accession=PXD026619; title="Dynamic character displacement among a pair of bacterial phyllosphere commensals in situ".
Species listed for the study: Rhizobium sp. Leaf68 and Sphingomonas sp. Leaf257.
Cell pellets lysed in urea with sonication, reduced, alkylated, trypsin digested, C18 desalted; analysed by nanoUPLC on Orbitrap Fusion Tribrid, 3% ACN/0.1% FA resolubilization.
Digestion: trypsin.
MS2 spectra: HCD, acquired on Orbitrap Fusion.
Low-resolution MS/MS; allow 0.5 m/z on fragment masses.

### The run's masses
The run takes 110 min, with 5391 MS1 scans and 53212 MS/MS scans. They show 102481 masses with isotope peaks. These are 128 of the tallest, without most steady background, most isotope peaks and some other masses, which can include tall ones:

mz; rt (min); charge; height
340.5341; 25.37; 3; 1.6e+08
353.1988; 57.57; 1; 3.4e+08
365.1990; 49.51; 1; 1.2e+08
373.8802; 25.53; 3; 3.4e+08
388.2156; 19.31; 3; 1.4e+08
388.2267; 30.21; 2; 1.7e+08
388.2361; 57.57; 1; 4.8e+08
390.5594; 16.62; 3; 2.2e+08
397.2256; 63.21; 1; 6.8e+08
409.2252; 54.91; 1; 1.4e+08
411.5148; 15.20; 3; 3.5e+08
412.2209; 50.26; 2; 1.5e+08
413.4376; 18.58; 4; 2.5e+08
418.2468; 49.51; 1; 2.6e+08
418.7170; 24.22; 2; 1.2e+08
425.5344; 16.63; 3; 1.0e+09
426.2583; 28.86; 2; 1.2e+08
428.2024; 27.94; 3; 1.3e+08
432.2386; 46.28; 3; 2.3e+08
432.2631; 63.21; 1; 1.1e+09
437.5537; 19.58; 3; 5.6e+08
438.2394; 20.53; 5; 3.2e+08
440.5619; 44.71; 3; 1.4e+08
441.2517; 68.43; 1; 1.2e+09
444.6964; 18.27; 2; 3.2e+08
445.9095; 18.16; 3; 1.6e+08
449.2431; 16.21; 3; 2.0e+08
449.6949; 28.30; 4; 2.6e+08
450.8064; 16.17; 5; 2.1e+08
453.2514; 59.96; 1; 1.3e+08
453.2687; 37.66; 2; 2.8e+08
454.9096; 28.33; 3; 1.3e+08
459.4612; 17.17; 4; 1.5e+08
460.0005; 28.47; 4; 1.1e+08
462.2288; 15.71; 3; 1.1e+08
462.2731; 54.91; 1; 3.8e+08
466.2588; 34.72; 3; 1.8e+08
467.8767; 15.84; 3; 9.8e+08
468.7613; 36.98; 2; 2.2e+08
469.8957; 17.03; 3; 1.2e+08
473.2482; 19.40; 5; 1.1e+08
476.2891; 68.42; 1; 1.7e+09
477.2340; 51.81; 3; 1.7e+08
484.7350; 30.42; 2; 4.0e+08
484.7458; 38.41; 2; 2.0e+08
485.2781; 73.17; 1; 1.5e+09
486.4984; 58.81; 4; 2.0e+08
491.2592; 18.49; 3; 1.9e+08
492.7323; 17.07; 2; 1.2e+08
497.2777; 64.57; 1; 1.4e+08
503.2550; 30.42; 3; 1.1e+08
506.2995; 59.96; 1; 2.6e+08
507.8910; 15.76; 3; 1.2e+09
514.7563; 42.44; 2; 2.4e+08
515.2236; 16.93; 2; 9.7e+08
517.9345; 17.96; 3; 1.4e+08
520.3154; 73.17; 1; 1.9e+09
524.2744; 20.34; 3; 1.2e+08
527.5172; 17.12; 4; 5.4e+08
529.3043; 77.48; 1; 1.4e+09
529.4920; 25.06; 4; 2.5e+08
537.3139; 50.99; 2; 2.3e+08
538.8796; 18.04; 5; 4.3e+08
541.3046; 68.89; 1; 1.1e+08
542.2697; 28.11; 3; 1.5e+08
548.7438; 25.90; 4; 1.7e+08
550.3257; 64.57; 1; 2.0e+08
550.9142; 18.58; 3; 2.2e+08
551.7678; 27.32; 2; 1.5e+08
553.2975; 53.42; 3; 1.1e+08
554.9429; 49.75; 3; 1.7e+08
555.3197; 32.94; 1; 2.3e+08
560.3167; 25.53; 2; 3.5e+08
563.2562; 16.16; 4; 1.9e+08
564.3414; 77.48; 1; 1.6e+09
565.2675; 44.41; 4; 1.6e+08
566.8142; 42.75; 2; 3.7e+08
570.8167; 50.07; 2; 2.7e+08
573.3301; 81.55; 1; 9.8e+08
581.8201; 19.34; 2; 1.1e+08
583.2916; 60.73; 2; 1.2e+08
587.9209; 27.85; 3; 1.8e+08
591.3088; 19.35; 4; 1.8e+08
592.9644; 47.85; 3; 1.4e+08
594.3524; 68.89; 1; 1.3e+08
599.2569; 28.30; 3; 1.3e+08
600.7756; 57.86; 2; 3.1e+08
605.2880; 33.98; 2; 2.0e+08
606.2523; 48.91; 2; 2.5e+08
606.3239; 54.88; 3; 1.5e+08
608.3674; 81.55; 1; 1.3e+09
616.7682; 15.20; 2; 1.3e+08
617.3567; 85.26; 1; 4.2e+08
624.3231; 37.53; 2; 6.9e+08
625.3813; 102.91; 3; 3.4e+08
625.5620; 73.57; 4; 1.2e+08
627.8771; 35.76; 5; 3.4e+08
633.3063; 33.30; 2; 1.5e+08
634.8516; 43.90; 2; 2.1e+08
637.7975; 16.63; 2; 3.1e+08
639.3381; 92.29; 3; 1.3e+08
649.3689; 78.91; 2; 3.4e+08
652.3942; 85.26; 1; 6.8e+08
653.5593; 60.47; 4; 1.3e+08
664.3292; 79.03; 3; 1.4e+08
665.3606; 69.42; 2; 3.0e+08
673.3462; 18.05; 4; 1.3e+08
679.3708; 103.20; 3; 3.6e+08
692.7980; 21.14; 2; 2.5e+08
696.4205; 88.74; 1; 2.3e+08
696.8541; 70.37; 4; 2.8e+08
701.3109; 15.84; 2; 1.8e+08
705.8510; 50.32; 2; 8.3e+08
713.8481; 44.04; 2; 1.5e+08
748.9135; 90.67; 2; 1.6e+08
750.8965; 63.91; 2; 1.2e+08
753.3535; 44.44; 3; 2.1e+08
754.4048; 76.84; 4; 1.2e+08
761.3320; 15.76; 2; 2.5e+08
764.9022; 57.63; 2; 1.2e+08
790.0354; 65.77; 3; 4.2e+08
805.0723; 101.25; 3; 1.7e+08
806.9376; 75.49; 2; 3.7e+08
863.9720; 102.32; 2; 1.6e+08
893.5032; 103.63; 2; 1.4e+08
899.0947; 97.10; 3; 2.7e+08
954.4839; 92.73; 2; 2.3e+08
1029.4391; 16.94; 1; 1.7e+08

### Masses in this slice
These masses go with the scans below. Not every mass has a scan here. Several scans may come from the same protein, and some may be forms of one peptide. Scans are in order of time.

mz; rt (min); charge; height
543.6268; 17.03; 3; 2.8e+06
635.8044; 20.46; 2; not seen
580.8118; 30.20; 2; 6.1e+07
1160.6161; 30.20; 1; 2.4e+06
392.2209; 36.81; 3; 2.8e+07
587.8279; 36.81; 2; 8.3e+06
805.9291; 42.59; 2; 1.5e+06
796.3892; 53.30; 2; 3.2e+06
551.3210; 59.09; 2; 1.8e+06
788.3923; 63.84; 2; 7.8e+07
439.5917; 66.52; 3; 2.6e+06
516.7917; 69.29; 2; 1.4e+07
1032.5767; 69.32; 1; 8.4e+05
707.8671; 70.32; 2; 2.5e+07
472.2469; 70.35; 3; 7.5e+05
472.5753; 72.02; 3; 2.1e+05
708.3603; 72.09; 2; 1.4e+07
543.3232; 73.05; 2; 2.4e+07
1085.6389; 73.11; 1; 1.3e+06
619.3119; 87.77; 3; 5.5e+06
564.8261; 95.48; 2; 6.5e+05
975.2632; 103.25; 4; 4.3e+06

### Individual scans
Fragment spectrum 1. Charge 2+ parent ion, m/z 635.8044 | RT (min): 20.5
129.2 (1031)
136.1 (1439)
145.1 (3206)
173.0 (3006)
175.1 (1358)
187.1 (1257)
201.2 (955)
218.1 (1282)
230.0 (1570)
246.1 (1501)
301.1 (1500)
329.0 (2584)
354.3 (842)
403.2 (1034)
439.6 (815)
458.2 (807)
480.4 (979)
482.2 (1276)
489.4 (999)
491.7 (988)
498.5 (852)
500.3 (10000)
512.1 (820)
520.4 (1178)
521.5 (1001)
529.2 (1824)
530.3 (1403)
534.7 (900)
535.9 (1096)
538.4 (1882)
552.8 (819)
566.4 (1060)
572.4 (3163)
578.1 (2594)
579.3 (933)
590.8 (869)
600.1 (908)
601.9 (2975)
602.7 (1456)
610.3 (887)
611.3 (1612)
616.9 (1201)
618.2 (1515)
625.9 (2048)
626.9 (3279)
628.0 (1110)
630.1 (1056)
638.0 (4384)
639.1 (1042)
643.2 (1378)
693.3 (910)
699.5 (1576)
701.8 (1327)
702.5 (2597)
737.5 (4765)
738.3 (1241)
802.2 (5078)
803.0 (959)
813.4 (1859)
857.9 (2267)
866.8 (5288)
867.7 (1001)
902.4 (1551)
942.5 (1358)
Putative peptide: (+43.01)-ADVENAQPGQAK
Assignment confidence: probable
Not ruled out: -
Matched peaks: y1-H2O (129.2) | y2 (218.1) | b2 (230.0) | a3 (301.1) | b3 (329.0) | y4 (403.2) | b4 (458.2) | y5-H2O (482.2) | y5 (500.3) | b5 (572.4) | precursor-H2O^2 (626.9) | b6 (643.2) | y7 (699.5) | y8 (813.4) | y9 (942.5)

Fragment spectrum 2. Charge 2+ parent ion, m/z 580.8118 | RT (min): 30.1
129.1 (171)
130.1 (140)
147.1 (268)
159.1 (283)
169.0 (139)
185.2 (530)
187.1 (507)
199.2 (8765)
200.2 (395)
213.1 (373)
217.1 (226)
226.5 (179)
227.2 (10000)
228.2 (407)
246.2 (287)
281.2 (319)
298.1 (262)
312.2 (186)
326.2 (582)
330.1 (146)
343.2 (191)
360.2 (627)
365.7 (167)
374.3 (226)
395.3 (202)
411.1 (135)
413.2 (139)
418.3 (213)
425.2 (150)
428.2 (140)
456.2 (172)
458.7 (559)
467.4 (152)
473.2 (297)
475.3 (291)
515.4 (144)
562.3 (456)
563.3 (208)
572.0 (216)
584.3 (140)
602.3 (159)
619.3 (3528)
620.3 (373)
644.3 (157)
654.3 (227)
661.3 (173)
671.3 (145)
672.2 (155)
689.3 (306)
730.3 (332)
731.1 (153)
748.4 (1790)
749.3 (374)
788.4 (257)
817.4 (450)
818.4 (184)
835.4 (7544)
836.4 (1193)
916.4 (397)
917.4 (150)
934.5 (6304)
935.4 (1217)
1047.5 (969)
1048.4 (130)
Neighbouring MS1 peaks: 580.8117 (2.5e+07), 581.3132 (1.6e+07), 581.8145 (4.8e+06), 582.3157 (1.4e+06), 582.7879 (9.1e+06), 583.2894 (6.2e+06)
Putative peptide: ILVSEGSDNVK
Assignment confidence: secure
Not ruled out: -
Matched peaks: y1 (147.1) | a2 (199.2) | b2 (227.2) | y2 (246.2) | b3 (326.2) | y3 (360.2) | b4-H2O (395.3) | y8^2 (418.3) | y4 (475.3) | y5 (562.3) | y5 M+1 (563.3) | precursor-H2O^2 (572.0) | y6 (619.3) | y6 M+1 (620.3) | y7-H2O (730.3) | y7-H2O M+1 (731.1) | y7 (748.4) | y7 M+1 (749.3) | y8-H2O (817.4) | y8 (835.4) | y8 M+1 (836.4) | y9-H2O (916.4) | y9 (934.5) | y9 M+1 (935.4) | y10 (1047.5) | y10 M+1 (1048.4)

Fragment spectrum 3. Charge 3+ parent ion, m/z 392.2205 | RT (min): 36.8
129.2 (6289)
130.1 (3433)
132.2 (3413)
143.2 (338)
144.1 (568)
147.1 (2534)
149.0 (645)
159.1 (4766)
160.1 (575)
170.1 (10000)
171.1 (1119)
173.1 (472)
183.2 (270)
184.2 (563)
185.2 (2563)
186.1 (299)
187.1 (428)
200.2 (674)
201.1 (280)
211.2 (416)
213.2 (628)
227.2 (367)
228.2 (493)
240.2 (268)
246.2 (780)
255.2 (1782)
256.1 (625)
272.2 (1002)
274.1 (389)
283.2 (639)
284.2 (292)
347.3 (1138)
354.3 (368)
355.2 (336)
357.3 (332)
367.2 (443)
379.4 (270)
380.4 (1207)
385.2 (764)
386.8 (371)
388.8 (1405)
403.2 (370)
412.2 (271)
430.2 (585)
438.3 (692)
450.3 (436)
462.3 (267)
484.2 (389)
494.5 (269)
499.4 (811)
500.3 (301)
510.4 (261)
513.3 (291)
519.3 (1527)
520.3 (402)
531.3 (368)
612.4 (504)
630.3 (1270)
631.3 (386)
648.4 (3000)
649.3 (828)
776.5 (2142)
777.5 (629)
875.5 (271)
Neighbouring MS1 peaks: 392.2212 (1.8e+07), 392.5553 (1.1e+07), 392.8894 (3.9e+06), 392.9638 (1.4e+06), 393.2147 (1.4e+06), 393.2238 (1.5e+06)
Putative peptide: WLVKEGDTVK
Assignment confidence: secure
Not ruled out: -
Matched peaks: y1-H2O (129.2) | y1 (147.1) | imm W (159.1) | y2-H2O (228.2) | y2 (246.2) | b4-H2O^2 (255.2) | a2 (272.2) | y3 (347.3) | b6^2 (357.3) | y7^2 (388.8) | y8^2 (438.3) | y4 (462.3) | a4 (499.4) | b4-NH3 (510.4) | y5 (519.3) | y5 M+1 (520.3) | y6-H2O (630.3) | y6 (648.4) | y6 M+1 (649.3) | y7 (776.5) | y7 M+1 (777.5) | y8 (875.5)

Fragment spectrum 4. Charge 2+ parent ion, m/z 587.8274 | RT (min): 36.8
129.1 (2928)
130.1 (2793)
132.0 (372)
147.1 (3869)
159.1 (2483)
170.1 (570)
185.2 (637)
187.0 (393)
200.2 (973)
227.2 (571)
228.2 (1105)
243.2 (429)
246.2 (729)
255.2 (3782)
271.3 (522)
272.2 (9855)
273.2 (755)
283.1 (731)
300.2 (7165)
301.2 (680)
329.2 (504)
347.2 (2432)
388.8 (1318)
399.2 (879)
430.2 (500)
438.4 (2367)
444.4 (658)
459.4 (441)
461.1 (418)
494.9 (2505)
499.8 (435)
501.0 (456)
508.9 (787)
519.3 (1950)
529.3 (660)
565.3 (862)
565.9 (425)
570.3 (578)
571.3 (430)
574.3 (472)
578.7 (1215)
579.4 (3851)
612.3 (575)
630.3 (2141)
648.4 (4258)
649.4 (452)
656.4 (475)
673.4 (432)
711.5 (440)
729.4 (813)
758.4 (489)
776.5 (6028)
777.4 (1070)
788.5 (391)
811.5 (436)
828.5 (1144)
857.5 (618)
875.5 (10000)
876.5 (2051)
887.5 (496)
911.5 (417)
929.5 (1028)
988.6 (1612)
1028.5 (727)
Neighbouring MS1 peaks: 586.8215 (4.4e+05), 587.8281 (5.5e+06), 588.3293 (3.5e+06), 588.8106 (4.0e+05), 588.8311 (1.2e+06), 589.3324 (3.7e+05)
Same neutral mass as scan 3, at another charge and at about the same time. Shared peaks include that scan's y2, y3, y5, y6, y7, y7^2, y8 and y8^2.
Putative peptide: WLVKEGDTVK
Assignment confidence: secure
Not ruled out: -
Matched peaks: y1-H2O (129.1) | y1 (147.1) | y2-H2O (228.2) | y2 (246.2) | a2 (272.2) | b2 (300.2) | y3 (347.2) | y7^2 (388.8) | b3 (399.2) | y8^2 (438.4) | y4-H2O (444.4) | y9^2 (494.9) | y5 (519.3) | precursor-H2O^2 (578.7) | y6-H2O (630.3) | y6 (648.4) | y6 M+1 (649.4) | b5 (656.4) | y7-H2O (758.4) | y7 (776.5) | y7 M+1 (777.4) | b7-NH3 (811.5) | b7 (828.5) | y8-H2O (857.5) | y8 (875.5) | y8 M+1 (876.5) | b8-H2O (911.5) | b8 (929.5) | y9 (988.6) | b9 (1028.5)

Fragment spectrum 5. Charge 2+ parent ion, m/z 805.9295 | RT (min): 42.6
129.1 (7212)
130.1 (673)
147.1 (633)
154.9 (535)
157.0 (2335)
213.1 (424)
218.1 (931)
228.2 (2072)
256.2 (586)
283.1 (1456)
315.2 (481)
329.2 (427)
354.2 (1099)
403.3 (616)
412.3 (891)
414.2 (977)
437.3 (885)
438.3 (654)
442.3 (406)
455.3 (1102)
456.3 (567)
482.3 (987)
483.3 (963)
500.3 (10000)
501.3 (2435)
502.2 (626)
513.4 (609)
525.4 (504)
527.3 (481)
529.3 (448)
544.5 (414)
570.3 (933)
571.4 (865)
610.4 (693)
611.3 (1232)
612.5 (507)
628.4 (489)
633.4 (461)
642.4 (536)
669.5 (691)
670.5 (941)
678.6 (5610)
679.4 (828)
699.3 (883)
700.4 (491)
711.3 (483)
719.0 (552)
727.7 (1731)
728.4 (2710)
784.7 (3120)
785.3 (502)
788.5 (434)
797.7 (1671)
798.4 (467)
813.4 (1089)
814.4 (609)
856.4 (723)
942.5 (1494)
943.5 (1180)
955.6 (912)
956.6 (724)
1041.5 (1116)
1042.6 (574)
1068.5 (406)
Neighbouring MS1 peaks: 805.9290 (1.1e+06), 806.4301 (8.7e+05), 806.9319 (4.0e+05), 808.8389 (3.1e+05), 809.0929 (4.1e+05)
Against scan 1, the neutral mass is about 340.25 Da heavier. Shared peaks include that scan's y2, y4, y5, y7, y8 and y9. Shifted by that mass: scan 1's b2 to 570.3 (b5 here), b4 to 798.4 (b7 here).
Putative peptide: (+43.01)-IVKADVENAQPGQAK
Assignment confidence: probable
Not ruled out: -
Matched peaks: a1 (129.1) | y1 (147.1) | b1 (157.0) | y2 (218.1) | a2 (228.2) | b2 (256.2) | y3-NH3 (329.2) | y4 (403.3) | b4-H2O (437.3) | b4 (455.3) | y5-H2O (482.3) | y5 (500.3) | y5 M+1 (501.3) | b5 (570.3) | y6-H2O (610.4) | y6-NH3 (611.3) | y6-NH3 M+1 (612.5) | y6 (628.4) | y13^2 (678.6) | y7 (699.3) | y7 M+1 (700.4) | b7 (798.4) | y8 (813.4) | y8 M+1 (814.4) | y9 (942.5) | y10 (1041.5) | y10 M+1 (1042.6)

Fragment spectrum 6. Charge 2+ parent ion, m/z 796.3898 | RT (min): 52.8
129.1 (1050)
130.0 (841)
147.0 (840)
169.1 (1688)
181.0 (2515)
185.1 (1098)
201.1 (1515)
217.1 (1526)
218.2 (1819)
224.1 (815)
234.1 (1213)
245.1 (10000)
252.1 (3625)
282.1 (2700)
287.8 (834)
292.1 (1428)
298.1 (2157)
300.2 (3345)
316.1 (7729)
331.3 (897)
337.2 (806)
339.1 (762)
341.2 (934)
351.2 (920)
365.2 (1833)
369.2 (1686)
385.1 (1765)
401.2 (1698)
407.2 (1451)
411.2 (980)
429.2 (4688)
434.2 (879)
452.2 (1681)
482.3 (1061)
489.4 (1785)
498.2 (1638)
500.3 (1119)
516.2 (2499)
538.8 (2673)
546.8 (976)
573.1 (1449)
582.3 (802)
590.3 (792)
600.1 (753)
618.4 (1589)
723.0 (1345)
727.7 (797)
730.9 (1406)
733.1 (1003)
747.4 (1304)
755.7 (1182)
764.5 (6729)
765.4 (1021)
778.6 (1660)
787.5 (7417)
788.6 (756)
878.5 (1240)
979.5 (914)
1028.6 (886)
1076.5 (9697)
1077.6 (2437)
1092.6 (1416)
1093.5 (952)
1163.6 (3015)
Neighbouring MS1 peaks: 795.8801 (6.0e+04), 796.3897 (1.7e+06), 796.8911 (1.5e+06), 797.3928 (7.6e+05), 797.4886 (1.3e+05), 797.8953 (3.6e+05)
Putative peptide: M(+15.99)PALSPTMEEGTLAK
Assignment confidence: secure
Not ruled out: -
Matched peaks: y1-H2O (129.1) | y1 (147.0) | y2-NH3 (201.1) | a2 (217.1) | y2 (218.2) | b2 (245.1) | b3-H2O (298.1) | b3 (316.1) | y3 (331.3) | a4 (401.2) | b4-H2O (411.2) | b4 (429.2) | y5 (489.4) | b5-H2O (498.2) | b5 (516.2) | y10^2 (538.8) | y11^2 (582.3) | y6 (618.4) | y14^2 (723.0) | y7 (747.4) | precursor-H2O^2 (787.5) | y8 (878.5) | y9 (979.5) | y10 (1076.5) | y10 M+1 (1077.6) | y11 (1163.6)

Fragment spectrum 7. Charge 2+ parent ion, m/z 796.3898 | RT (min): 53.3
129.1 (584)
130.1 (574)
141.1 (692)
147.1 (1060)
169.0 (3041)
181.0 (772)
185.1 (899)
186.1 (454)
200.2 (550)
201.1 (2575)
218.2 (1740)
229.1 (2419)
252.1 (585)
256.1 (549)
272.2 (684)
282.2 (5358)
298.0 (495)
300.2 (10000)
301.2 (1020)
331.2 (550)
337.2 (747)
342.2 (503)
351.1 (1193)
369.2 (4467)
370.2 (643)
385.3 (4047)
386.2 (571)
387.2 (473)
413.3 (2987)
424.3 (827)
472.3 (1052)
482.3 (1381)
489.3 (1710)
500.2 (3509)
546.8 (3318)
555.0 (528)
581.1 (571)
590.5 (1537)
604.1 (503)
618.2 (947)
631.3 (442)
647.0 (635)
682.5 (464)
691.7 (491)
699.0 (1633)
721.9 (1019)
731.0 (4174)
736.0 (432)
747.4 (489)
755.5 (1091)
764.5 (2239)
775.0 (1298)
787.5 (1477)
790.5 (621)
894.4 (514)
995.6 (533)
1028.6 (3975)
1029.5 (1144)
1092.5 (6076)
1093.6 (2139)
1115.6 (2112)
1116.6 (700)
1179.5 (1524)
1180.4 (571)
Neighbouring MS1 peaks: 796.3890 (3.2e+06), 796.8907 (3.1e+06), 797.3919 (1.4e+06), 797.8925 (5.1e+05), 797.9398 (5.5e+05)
The same precursor as scan 6. A modification may sit on another residue here, which would move the fragments between the two sites. Recurring here: that scan's y1, y2, y3, y5 and y7.
Putative peptide: MPALSPTM(+15.99)EEGTLAK
Assignment confidence: secure
Not ruled out: -
Matched peaks: y1-H2O (129.1) | y1 (147.1) | y2-H2O (200.2) | a2 or y2-NH3 (201.1) | y2 (218.2) | b2 (229.1) | a3 (272.2) | b3-H2O (282.2) | b3 (300.2) | y3 (331.2) | a4 (385.3) | b4 (413.3) | a5 or y5-NH3 (472.3) | b5-H2O (482.3) | y5 (489.3) | b5 (500.2) | y10^2 (546.8) | y11^2 (590.5) | y12^2 (647.0) | y13^2 (682.5) | y14-H2O^2 (721.9) | y14^2 (731.0) | y7 (747.4) | precursor-H2O^2 (787.5) | y8 (894.4) | y9 (995.6) | y10 (1092.5) | y10 M+1 (1093.6) | y11 (1179.5) | y11 M+1 (1180.4)

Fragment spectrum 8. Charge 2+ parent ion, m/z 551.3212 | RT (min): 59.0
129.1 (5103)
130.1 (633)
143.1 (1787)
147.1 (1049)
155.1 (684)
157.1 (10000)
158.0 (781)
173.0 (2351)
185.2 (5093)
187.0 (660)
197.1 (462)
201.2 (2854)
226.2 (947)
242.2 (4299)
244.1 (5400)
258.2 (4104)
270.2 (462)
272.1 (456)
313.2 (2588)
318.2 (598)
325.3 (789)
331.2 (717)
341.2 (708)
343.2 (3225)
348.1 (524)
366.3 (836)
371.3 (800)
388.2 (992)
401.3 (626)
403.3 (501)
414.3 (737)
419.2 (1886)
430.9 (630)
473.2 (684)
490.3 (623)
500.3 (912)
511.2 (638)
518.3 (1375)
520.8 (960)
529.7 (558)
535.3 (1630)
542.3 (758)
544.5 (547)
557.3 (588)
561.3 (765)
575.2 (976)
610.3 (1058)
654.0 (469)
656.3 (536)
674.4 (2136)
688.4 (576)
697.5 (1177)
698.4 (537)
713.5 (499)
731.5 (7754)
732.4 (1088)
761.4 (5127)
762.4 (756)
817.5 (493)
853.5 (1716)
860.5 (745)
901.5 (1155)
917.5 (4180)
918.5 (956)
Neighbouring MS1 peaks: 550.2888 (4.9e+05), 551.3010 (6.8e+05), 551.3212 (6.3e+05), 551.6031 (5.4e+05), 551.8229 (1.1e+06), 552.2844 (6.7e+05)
Putative peptide: ALGVSLM(+15.99)AVPK
Assignment confidence: secure
Not ruled out: -
Matched peaks: y1-H2O (129.1) | y1 (147.1) | a2 (157.1) | b2 (185.2) | y2-H2O (226.2) | b3 (242.2) | y2 (244.1) | a4 (313.2) | y3-H2O (325.3) | b4 (341.2) | y3 (343.2) | y4 (414.3) | precursor-H2O^2 (542.3) | y5 (561.3) | y6 (674.4) | b7 (688.4) | y7 (761.4) | y7 M+1 (762.4) | y8 (860.5) | y9 (917.5) | y9 M+1 (918.5)

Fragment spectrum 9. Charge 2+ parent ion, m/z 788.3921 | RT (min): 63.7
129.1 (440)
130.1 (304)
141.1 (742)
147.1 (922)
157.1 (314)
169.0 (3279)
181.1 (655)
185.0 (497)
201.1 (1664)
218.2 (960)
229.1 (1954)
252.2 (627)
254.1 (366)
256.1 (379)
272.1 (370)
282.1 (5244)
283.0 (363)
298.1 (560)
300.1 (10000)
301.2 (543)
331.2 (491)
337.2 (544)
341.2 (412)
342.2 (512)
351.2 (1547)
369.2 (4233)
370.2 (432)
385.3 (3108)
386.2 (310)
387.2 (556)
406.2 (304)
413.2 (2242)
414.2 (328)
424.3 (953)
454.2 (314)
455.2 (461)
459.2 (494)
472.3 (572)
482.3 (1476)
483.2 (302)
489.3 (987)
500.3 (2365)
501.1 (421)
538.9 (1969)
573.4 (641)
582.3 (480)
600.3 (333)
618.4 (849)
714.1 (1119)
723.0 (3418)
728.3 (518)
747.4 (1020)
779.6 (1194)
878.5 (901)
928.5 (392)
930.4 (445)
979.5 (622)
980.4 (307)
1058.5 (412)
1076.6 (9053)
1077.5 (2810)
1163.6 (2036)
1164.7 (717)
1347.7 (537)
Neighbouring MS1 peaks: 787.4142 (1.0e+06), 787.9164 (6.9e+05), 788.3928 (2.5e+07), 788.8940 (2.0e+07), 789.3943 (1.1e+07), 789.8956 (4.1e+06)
Against scan 6, the neutral mass is about 16.00 Da lighter. Shared peaks include scan 6's y7, y8, y9, y10, y10^2, y11, y11^2 and y14^2. Moved by the same mass: that scan's b2 to 229.1, b3 to 300.1, b4 to 413.2, b5 to 500.3.
Putative peptide: MPALSPTMEEGTLAK
Assignment confidence: secure
Not ruled out: -
Matched peaks: y1-H2O (129.1) | y1 (147.1) | a2 or y2-NH3 (201.1) | y2 (218.2) | b2 (229.1) | a3 (272.1) | b3-H2O (282.1) | b3 (300.1) | y3 (331.2) | a4 (385.3) | b4 (413.2) | b5-H2O (482.3) | y5 (489.3) | b5 (500.3) | b5 M+1 (501.1) | y10^2 (538.9) | y11^2 (582.3) | y6-H2O (600.3) | y6 (618.4) | y14-H2O^2 (714.1) | y14^2 (723.0) | y7 (747.4) | precursor-H2O^2 (779.6) | y8 (878.5) | a9 (930.4) | y9 (979.5) | y9 M+1 (980.4) | y10-H2O (1058.5) | y10 (1076.6) | y10 M+1 (1077.5) | y11 (1163.6) | y11 M+1 (1164.7) | y13 (1347.7)

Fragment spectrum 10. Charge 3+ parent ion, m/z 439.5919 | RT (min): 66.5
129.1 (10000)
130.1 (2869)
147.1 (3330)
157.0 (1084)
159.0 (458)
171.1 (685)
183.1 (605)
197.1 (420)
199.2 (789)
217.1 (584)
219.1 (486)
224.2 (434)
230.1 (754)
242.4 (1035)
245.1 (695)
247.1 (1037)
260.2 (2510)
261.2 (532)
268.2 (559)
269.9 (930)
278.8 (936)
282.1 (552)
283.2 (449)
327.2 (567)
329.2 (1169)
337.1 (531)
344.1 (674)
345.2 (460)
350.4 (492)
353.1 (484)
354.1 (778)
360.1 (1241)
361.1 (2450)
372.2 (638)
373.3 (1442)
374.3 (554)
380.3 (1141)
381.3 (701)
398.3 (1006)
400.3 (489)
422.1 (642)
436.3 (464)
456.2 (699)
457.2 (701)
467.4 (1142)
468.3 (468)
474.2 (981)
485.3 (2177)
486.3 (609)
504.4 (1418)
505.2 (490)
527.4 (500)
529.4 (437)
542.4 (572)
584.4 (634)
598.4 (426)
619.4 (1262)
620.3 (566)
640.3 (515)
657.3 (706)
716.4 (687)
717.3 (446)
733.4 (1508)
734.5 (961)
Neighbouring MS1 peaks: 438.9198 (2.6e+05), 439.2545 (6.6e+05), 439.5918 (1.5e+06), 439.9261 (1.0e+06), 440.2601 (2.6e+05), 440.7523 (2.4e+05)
Putative peptide: GVKLSVNDMLIK
Assignment confidence: secure
Not ruled out: -
Matched peaks: a2 or y1-H2O (129.1) | y1 (147.1) | b2 (157.0) | y2 (260.2) | b3-NH3 (268.2) | y3 (373.3) | b4-H2O (380.3) | b4 (398.3) | b5-H2O (467.4) | b5 (485.3) | b5 M+1 (486.3) | y4 (504.4) | y4 M+1 (505.2) | b10^2 (529.4) | b6 (584.4) | y5 (619.4) | y5 M+1 (620.3) | y6 (733.4)

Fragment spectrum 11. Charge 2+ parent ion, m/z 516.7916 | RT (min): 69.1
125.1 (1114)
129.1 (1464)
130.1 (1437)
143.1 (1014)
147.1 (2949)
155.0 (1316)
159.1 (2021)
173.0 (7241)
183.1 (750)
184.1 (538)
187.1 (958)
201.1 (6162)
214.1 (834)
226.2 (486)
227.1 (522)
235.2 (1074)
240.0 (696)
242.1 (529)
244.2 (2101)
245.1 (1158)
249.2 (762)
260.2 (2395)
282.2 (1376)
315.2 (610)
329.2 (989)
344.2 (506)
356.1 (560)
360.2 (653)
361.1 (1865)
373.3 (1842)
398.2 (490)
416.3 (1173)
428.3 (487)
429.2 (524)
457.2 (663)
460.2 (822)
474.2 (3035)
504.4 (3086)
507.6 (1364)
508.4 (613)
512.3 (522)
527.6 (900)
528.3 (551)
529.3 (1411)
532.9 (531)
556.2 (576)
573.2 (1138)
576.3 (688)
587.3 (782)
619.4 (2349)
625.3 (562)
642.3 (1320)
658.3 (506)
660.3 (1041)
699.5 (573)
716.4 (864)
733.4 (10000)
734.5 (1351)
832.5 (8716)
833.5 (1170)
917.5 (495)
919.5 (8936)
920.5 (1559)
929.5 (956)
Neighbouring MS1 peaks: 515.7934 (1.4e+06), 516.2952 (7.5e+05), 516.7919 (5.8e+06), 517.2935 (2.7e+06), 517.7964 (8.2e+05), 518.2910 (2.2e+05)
Relative to scan 10, the neutral mass is about 284.19 Da lighter. Shared peaks include scan 10's y1, y2, y3, y4, y5 and y6. Shifted by that mass: scan 10's b5 to 201.1 (b2 here).
Putative peptide: LSVNDMLIK
Assignment confidence: secure
Not ruled out: -
Matched peaks: y1-H2O (129.1) | y1 (147.1) | a2 (173.0) | b2-H2O (183.1) | b2 (201.1) | y2-H2O (242.1) | y2 (260.2) | b3-H2O (282.2) | y3 (373.3) | y8^2 (460.2) | y4 (504.4) | b5-NH3 (512.3) | b5 (529.3) | y5 (619.4) | b6-H2O (642.3) | b6 (660.3) | y6 (733.4) | y6 M+1 (734.5) | y7 (832.5) | y7 M+1 (833.5) | y8 (919.5) | y8 M+1 (920.5)

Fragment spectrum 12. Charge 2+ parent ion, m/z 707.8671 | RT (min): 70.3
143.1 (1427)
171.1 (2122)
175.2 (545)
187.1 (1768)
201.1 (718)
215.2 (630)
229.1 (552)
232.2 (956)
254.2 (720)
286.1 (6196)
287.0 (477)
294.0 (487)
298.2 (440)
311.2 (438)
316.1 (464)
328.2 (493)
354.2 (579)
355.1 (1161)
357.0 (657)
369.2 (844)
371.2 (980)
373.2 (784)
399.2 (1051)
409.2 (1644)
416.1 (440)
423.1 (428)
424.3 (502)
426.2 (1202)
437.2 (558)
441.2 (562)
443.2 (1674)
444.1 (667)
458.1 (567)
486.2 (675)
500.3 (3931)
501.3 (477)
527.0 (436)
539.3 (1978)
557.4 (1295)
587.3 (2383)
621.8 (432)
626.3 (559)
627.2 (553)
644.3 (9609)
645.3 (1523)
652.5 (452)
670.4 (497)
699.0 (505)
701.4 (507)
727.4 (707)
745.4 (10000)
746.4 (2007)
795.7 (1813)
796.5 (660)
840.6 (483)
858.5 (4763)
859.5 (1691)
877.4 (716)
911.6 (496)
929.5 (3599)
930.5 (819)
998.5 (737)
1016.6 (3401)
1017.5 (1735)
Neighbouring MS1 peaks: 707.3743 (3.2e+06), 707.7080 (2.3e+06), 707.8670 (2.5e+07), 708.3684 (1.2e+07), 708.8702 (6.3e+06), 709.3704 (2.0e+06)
Putative peptide: GLDLSALTGSGPNGR
Assignment confidence: secure
Not ruled out: -
Matched peaks: a2 (143.1) | b2 (171.1) | y1 (175.2) | y2-NH3 (215.2) | y2 (232.2) | b3 (286.1) | y3-H2O (328.2) | a4 (371.2) | y8^2 (373.2) | b4 (399.2) | y4-NH3 (426.2) | y4 (443.2) | y4 M+1 (444.1) | b5 (486.2) | y5 (500.3) | y5 M+1 (501.3) | b6-H2O (539.3) | b6 (557.4) | y6 (587.3) | y7-H2O (626.3) | y7 (644.3) | y7 M+1 (645.3) | b7-H2O (652.5) | b7 (670.4) | precursor-H2O^2 (699.0) | y8-H2O (727.4) | y8 (745.4) | y8 M+1 (746.4) | y9 (858.5) | y9 M+1 (859.5) | y10-H2O (911.6) | y10 (929.5) | y10 M+1 (930.5) | y11-H2O (998.5) | y11 (1016.6) | y11 M+1 (1017.5)

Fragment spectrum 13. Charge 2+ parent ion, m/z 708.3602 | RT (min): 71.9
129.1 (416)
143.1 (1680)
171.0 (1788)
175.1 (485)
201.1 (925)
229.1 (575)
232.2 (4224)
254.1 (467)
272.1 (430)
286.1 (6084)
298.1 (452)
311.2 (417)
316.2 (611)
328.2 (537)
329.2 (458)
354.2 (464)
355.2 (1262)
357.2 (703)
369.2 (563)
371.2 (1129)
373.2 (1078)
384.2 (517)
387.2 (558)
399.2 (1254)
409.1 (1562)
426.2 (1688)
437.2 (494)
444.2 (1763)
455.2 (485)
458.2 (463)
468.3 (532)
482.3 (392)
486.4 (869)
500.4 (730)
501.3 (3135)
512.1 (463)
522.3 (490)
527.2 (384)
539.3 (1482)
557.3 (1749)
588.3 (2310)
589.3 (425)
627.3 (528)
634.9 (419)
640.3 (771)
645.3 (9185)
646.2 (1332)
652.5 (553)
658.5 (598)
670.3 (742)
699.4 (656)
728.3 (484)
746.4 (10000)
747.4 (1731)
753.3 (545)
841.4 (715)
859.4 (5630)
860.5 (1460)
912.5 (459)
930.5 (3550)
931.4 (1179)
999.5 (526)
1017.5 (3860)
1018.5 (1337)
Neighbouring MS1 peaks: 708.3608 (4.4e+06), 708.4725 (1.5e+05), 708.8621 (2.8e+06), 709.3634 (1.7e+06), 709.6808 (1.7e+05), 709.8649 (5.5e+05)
Compared with scan 12, this peptide measures about 0.99 Da heavier. Shared peaks include that scan's b2, b3, b4, b5, b6, b7, y1 and y2.
Putative peptide: GLDLSALTGSGPN(+0.98)GR
Assignment confidence: secure
Not ruled out: -
Matched peaks: a2 (143.1) | b2 (171.0) | y1 (175.1) | y2 (232.2) | b3 (286.1) | a4 (371.2) | b4 (399.2) | y4-H2O (426.2) | y4 (444.2) | a5 (458.2) | b5-H2O (468.3) | b5 (486.4) | y5 (501.3) | b6-H2O (539.3) | b6 (557.3) | y6 (588.3) | y6 M+1 (589.3) | y7-H2O (627.3) | y7 (645.3) | y7 M+1 (646.2) | b7-H2O (652.5) | b7 (670.3) | precursor-H2O^2 (699.4) | y8-H2O (728.3) | y8 (746.4) | y8 M+1 (747.4) | b8-H2O (753.3) | y9-H2O (841.4) | y9 (859.4) | y9 M+1 (860.5) | y10-H2O (912.5) | y10 (930.5) | y10 M+1 (931.4) | y11-H2O (999.5) | y11 (1017.5) | y11 M+1 (1018.5)

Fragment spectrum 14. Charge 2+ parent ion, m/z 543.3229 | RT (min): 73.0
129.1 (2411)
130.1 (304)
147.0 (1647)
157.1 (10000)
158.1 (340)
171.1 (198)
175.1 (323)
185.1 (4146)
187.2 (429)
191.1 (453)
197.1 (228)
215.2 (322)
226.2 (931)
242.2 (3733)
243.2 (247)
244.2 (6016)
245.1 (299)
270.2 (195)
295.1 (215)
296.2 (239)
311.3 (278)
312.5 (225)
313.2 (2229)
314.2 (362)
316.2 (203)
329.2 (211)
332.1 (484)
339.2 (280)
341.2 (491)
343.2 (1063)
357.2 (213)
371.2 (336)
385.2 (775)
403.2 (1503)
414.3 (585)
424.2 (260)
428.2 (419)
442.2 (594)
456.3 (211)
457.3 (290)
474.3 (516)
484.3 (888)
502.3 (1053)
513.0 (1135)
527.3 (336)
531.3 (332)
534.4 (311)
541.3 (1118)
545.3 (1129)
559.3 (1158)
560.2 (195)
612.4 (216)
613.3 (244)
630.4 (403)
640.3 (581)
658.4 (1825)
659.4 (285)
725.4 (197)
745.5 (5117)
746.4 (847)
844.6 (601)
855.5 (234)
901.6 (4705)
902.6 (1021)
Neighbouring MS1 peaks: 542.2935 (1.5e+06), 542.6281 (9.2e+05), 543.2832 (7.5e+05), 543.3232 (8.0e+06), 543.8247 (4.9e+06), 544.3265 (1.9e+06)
Relative to scan 8, this peptide measures about 16.00 Da lighter. Shared peaks include scan 8's b2, b3, b4, y1, y2, y3 and y4. Shifted by that mass: that scan's y5 to 545.3, y6 to 658.4, y7 to 745.5, y8 to 844.6, y9 to 901.6.
Putative peptide: ALGVSLMAVPK
Assignment confidence: secure
Not ruled out: -
Matched peaks: y1-H2O (129.1) | y1 (147.0) | a2 (157.1) | b2 (185.1) | y2-H2O (226.2) | b3 (242.2) | y2 (244.2) | a4 (313.2) | b4 (341.2) | y3 (343.2) | y4 (414.3) | b5 (428.2) | y5-H2O (527.3) | precursor-H2O^2 (534.4) | b6 (541.3) | y5 (545.3) | y6 (658.4) | y6 M+1 (659.4) | b8-H2O (725.4) | y7 (745.5) | y7 M+1 (746.4) | y8 (844.6) | y9 (901.6) | y9 M+1 (902.6)

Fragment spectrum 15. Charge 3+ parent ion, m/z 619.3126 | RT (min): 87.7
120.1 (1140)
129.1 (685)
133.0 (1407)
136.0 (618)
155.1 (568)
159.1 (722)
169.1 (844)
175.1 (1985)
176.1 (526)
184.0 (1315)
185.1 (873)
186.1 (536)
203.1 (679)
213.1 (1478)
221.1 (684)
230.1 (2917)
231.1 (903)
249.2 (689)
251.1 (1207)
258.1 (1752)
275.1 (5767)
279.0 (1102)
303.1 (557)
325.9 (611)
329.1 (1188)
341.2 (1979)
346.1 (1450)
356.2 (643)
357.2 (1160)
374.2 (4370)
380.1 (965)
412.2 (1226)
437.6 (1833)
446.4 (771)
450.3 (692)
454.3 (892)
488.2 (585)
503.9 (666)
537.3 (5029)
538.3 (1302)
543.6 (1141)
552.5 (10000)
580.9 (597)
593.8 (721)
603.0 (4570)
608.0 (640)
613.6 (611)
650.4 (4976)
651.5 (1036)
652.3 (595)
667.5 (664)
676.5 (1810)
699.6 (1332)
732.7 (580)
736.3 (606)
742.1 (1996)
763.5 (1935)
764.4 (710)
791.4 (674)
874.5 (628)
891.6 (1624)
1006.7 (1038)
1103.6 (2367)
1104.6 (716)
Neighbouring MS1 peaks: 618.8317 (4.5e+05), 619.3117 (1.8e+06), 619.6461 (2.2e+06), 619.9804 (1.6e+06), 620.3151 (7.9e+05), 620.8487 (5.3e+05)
Putative peptide: C(+57.02)NVMFTPDQLISFKR
Assignment confidence: secure
Not ruled out: -
Matched peaks: imm F (120.1) | a1 (133.0) | y1 (175.1) | b2-NH3 (258.1) | b2 (275.1) | y2 (303.1) | y5^2 (325.9) | a3 (346.1) | b3-H2O (356.2) | b3-NH3 (357.2) | b3 (374.2) | y7^2 (446.4) | y3 (450.3) | b4-NH3 (488.2) | y8^2 (503.9) | y4 (537.3) | y4 M+1 (538.3) | y9^2 (552.5) | y10^2 (603.0) | y5 (650.4) | y5 M+1 (651.5) | y11-H2O^2 (667.5) | y11^2 (676.5) | b6-NH3 (736.3) | y12^2 (742.1) | y6 (763.5) | y6 M+1 (764.4) | y13^2 (791.4) | y7-NH3 (874.5) | y7 (891.6) | y8 (1006.7) | y9 (1103.6) | y9 M+1 (1104.6)

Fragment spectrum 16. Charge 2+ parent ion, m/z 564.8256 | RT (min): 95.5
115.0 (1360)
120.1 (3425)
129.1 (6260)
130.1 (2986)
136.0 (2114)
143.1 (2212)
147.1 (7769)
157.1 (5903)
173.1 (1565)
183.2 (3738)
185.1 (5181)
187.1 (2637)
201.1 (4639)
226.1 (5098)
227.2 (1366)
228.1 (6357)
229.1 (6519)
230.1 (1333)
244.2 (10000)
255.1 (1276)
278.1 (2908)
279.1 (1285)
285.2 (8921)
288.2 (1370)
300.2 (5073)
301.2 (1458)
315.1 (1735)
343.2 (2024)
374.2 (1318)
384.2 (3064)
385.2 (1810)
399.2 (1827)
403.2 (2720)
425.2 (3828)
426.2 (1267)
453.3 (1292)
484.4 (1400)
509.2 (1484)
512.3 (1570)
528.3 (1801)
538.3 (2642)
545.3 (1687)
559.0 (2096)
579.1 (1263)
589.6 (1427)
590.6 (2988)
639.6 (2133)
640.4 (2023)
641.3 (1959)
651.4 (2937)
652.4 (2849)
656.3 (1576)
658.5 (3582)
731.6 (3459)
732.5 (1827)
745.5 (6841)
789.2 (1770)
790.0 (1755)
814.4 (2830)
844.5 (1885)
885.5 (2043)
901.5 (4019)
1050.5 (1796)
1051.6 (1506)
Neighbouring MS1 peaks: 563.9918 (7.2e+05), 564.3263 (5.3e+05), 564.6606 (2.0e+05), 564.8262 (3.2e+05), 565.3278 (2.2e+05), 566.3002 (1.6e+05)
Relative to scan 14, the neutral mass is about 43.01 Da heavier. Recurring here: that scan's y1, y2, y3, y5, y6, y7, y8 and y9. Moved by the same mass: scan 14's b2 to 228.1, b3 to 285.2, b4 to 384.2.
Putative peptide: (+43.01)-ALGVSLMAVPK
Assignment confidence: probable
Not ruled out: -
Matched peaks: b1 (115.0) | y1-H2O (129.1) | y1 (147.1) | y2-H2O (226.1) | b2 (228.1) | y2 (244.2) | b3 (285.2) | y3 (343.2) | b4 (384.2) | b5-H2O (453.3) | y5-NH3 (528.3) | y5 (545.3) | y6 (658.5) | y7 (745.5) | y8 (844.5) | b9 (885.5) | y9 (901.5)

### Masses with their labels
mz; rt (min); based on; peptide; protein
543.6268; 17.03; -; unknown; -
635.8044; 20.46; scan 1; (+43.01)-ADVENAQPGQAK; Acetyltransferase component of pyruvate dehydrogenase complex (A0A7Y7UP57)
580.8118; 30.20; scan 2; ILVSEGSDNVK; Acetyltransferase component of pyruvate dehydrogenase complex (A0A7Y7UP57)
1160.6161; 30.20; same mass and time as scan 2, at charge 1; ILVSEGSDNVK; Acetyltransferase component of pyruvate dehydrogenase complex (A0A7Y7UP57)
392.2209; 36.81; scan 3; WLVKEGDTVK; Acetyltransferase component of pyruvate dehydrogenase complex (A0A7Y7UP57)
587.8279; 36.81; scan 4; WLVKEGDTVK; Acetyltransferase component of pyruvate dehydrogenase complex (A0A7Y7UP57)
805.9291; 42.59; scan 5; (+43.01)-IVKADVENAQPGQAK; Acetyltransferase component of pyruvate dehydrogenase complex (A0A7Y7UP57)
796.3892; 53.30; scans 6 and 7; MPALSPTM(+15.99)EEGTLAK; Acetyltransferase component of pyruvate dehydrogenase complex (A0A7Y7UP57)
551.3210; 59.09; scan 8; ALGVSLM(+15.99)AVPK; Acetyltransferase component of pyruvate dehydrogenase complex (A0A7Y7UP57)
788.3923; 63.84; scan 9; MPALSPTMEEGTLAK; Acetyltransferase component of pyruvate dehydrogenase complex (A0A7Y7UP57)
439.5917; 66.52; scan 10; GVKLSVNDMLIK; Acetyltransferase component of pyruvate dehydrogenase complex (A0A7Y7UP57)
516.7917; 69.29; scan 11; LSVNDMLIK; Acetyltransferase component of pyruvate dehydrogenase complex (A0A7Y7UP57)
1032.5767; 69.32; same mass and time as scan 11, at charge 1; LSVNDMLIK; Acetyltransferase component of pyruvate dehydrogenase complex (A0A7Y7UP57)
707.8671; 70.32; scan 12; GLDLSALTGSGPNGR; a variant or close relative of Acetyltransferase component of pyruvate dehydrogenase complex (A0A7Y7UP57)
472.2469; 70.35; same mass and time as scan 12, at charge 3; GLDLSALTGSGPNGR; a variant or close relative of Acetyltransferase component of pyruvate dehydrogenase complex (A0A7Y7UP57)
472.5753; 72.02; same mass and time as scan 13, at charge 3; GLDLSALTGSGPN(+0.98)GR; a variant or close relative of Acetyltransferase component of pyruvate dehydrogenase complex (A0A7Y7UP57)
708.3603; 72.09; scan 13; GLDLSALTGSGPN(+0.98)GR; a variant or close relative of Acetyltransferase component of pyruvate dehydrogenase complex (A0A7Y7UP57)
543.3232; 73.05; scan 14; ALGVSLMAVPK; Acetyltransferase component of pyruvate dehydrogenase complex (A0A7Y7UP57)
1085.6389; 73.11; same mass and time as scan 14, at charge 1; ALGVSLMAVPK; Acetyltransferase component of pyruvate dehydrogenase complex (A0A7Y7UP57)
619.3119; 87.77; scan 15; C(+57.02)NVMFTPDQLISFKR; Acetyltransferase component of pyruvate dehydrogenase complex (A0A7Y7UP57)
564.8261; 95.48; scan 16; (+43.01)-ALGVSLMAVPK; Acetyltransferase component of pyruvate dehydrogenase complex (A0A7Y7UP57)
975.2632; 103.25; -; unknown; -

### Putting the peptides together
- Scans 1, 2, 3, 4, 5, 6, 7, 8, 9, 10, 11, 12, 13, 14, 15 and 16: 10 peptides of Acetyltransferase component of pyruvate dehydrogenase complex (HKX05_07760, A0A7Y7UP57, Sphingomonas sanguinis) or of its close relatives.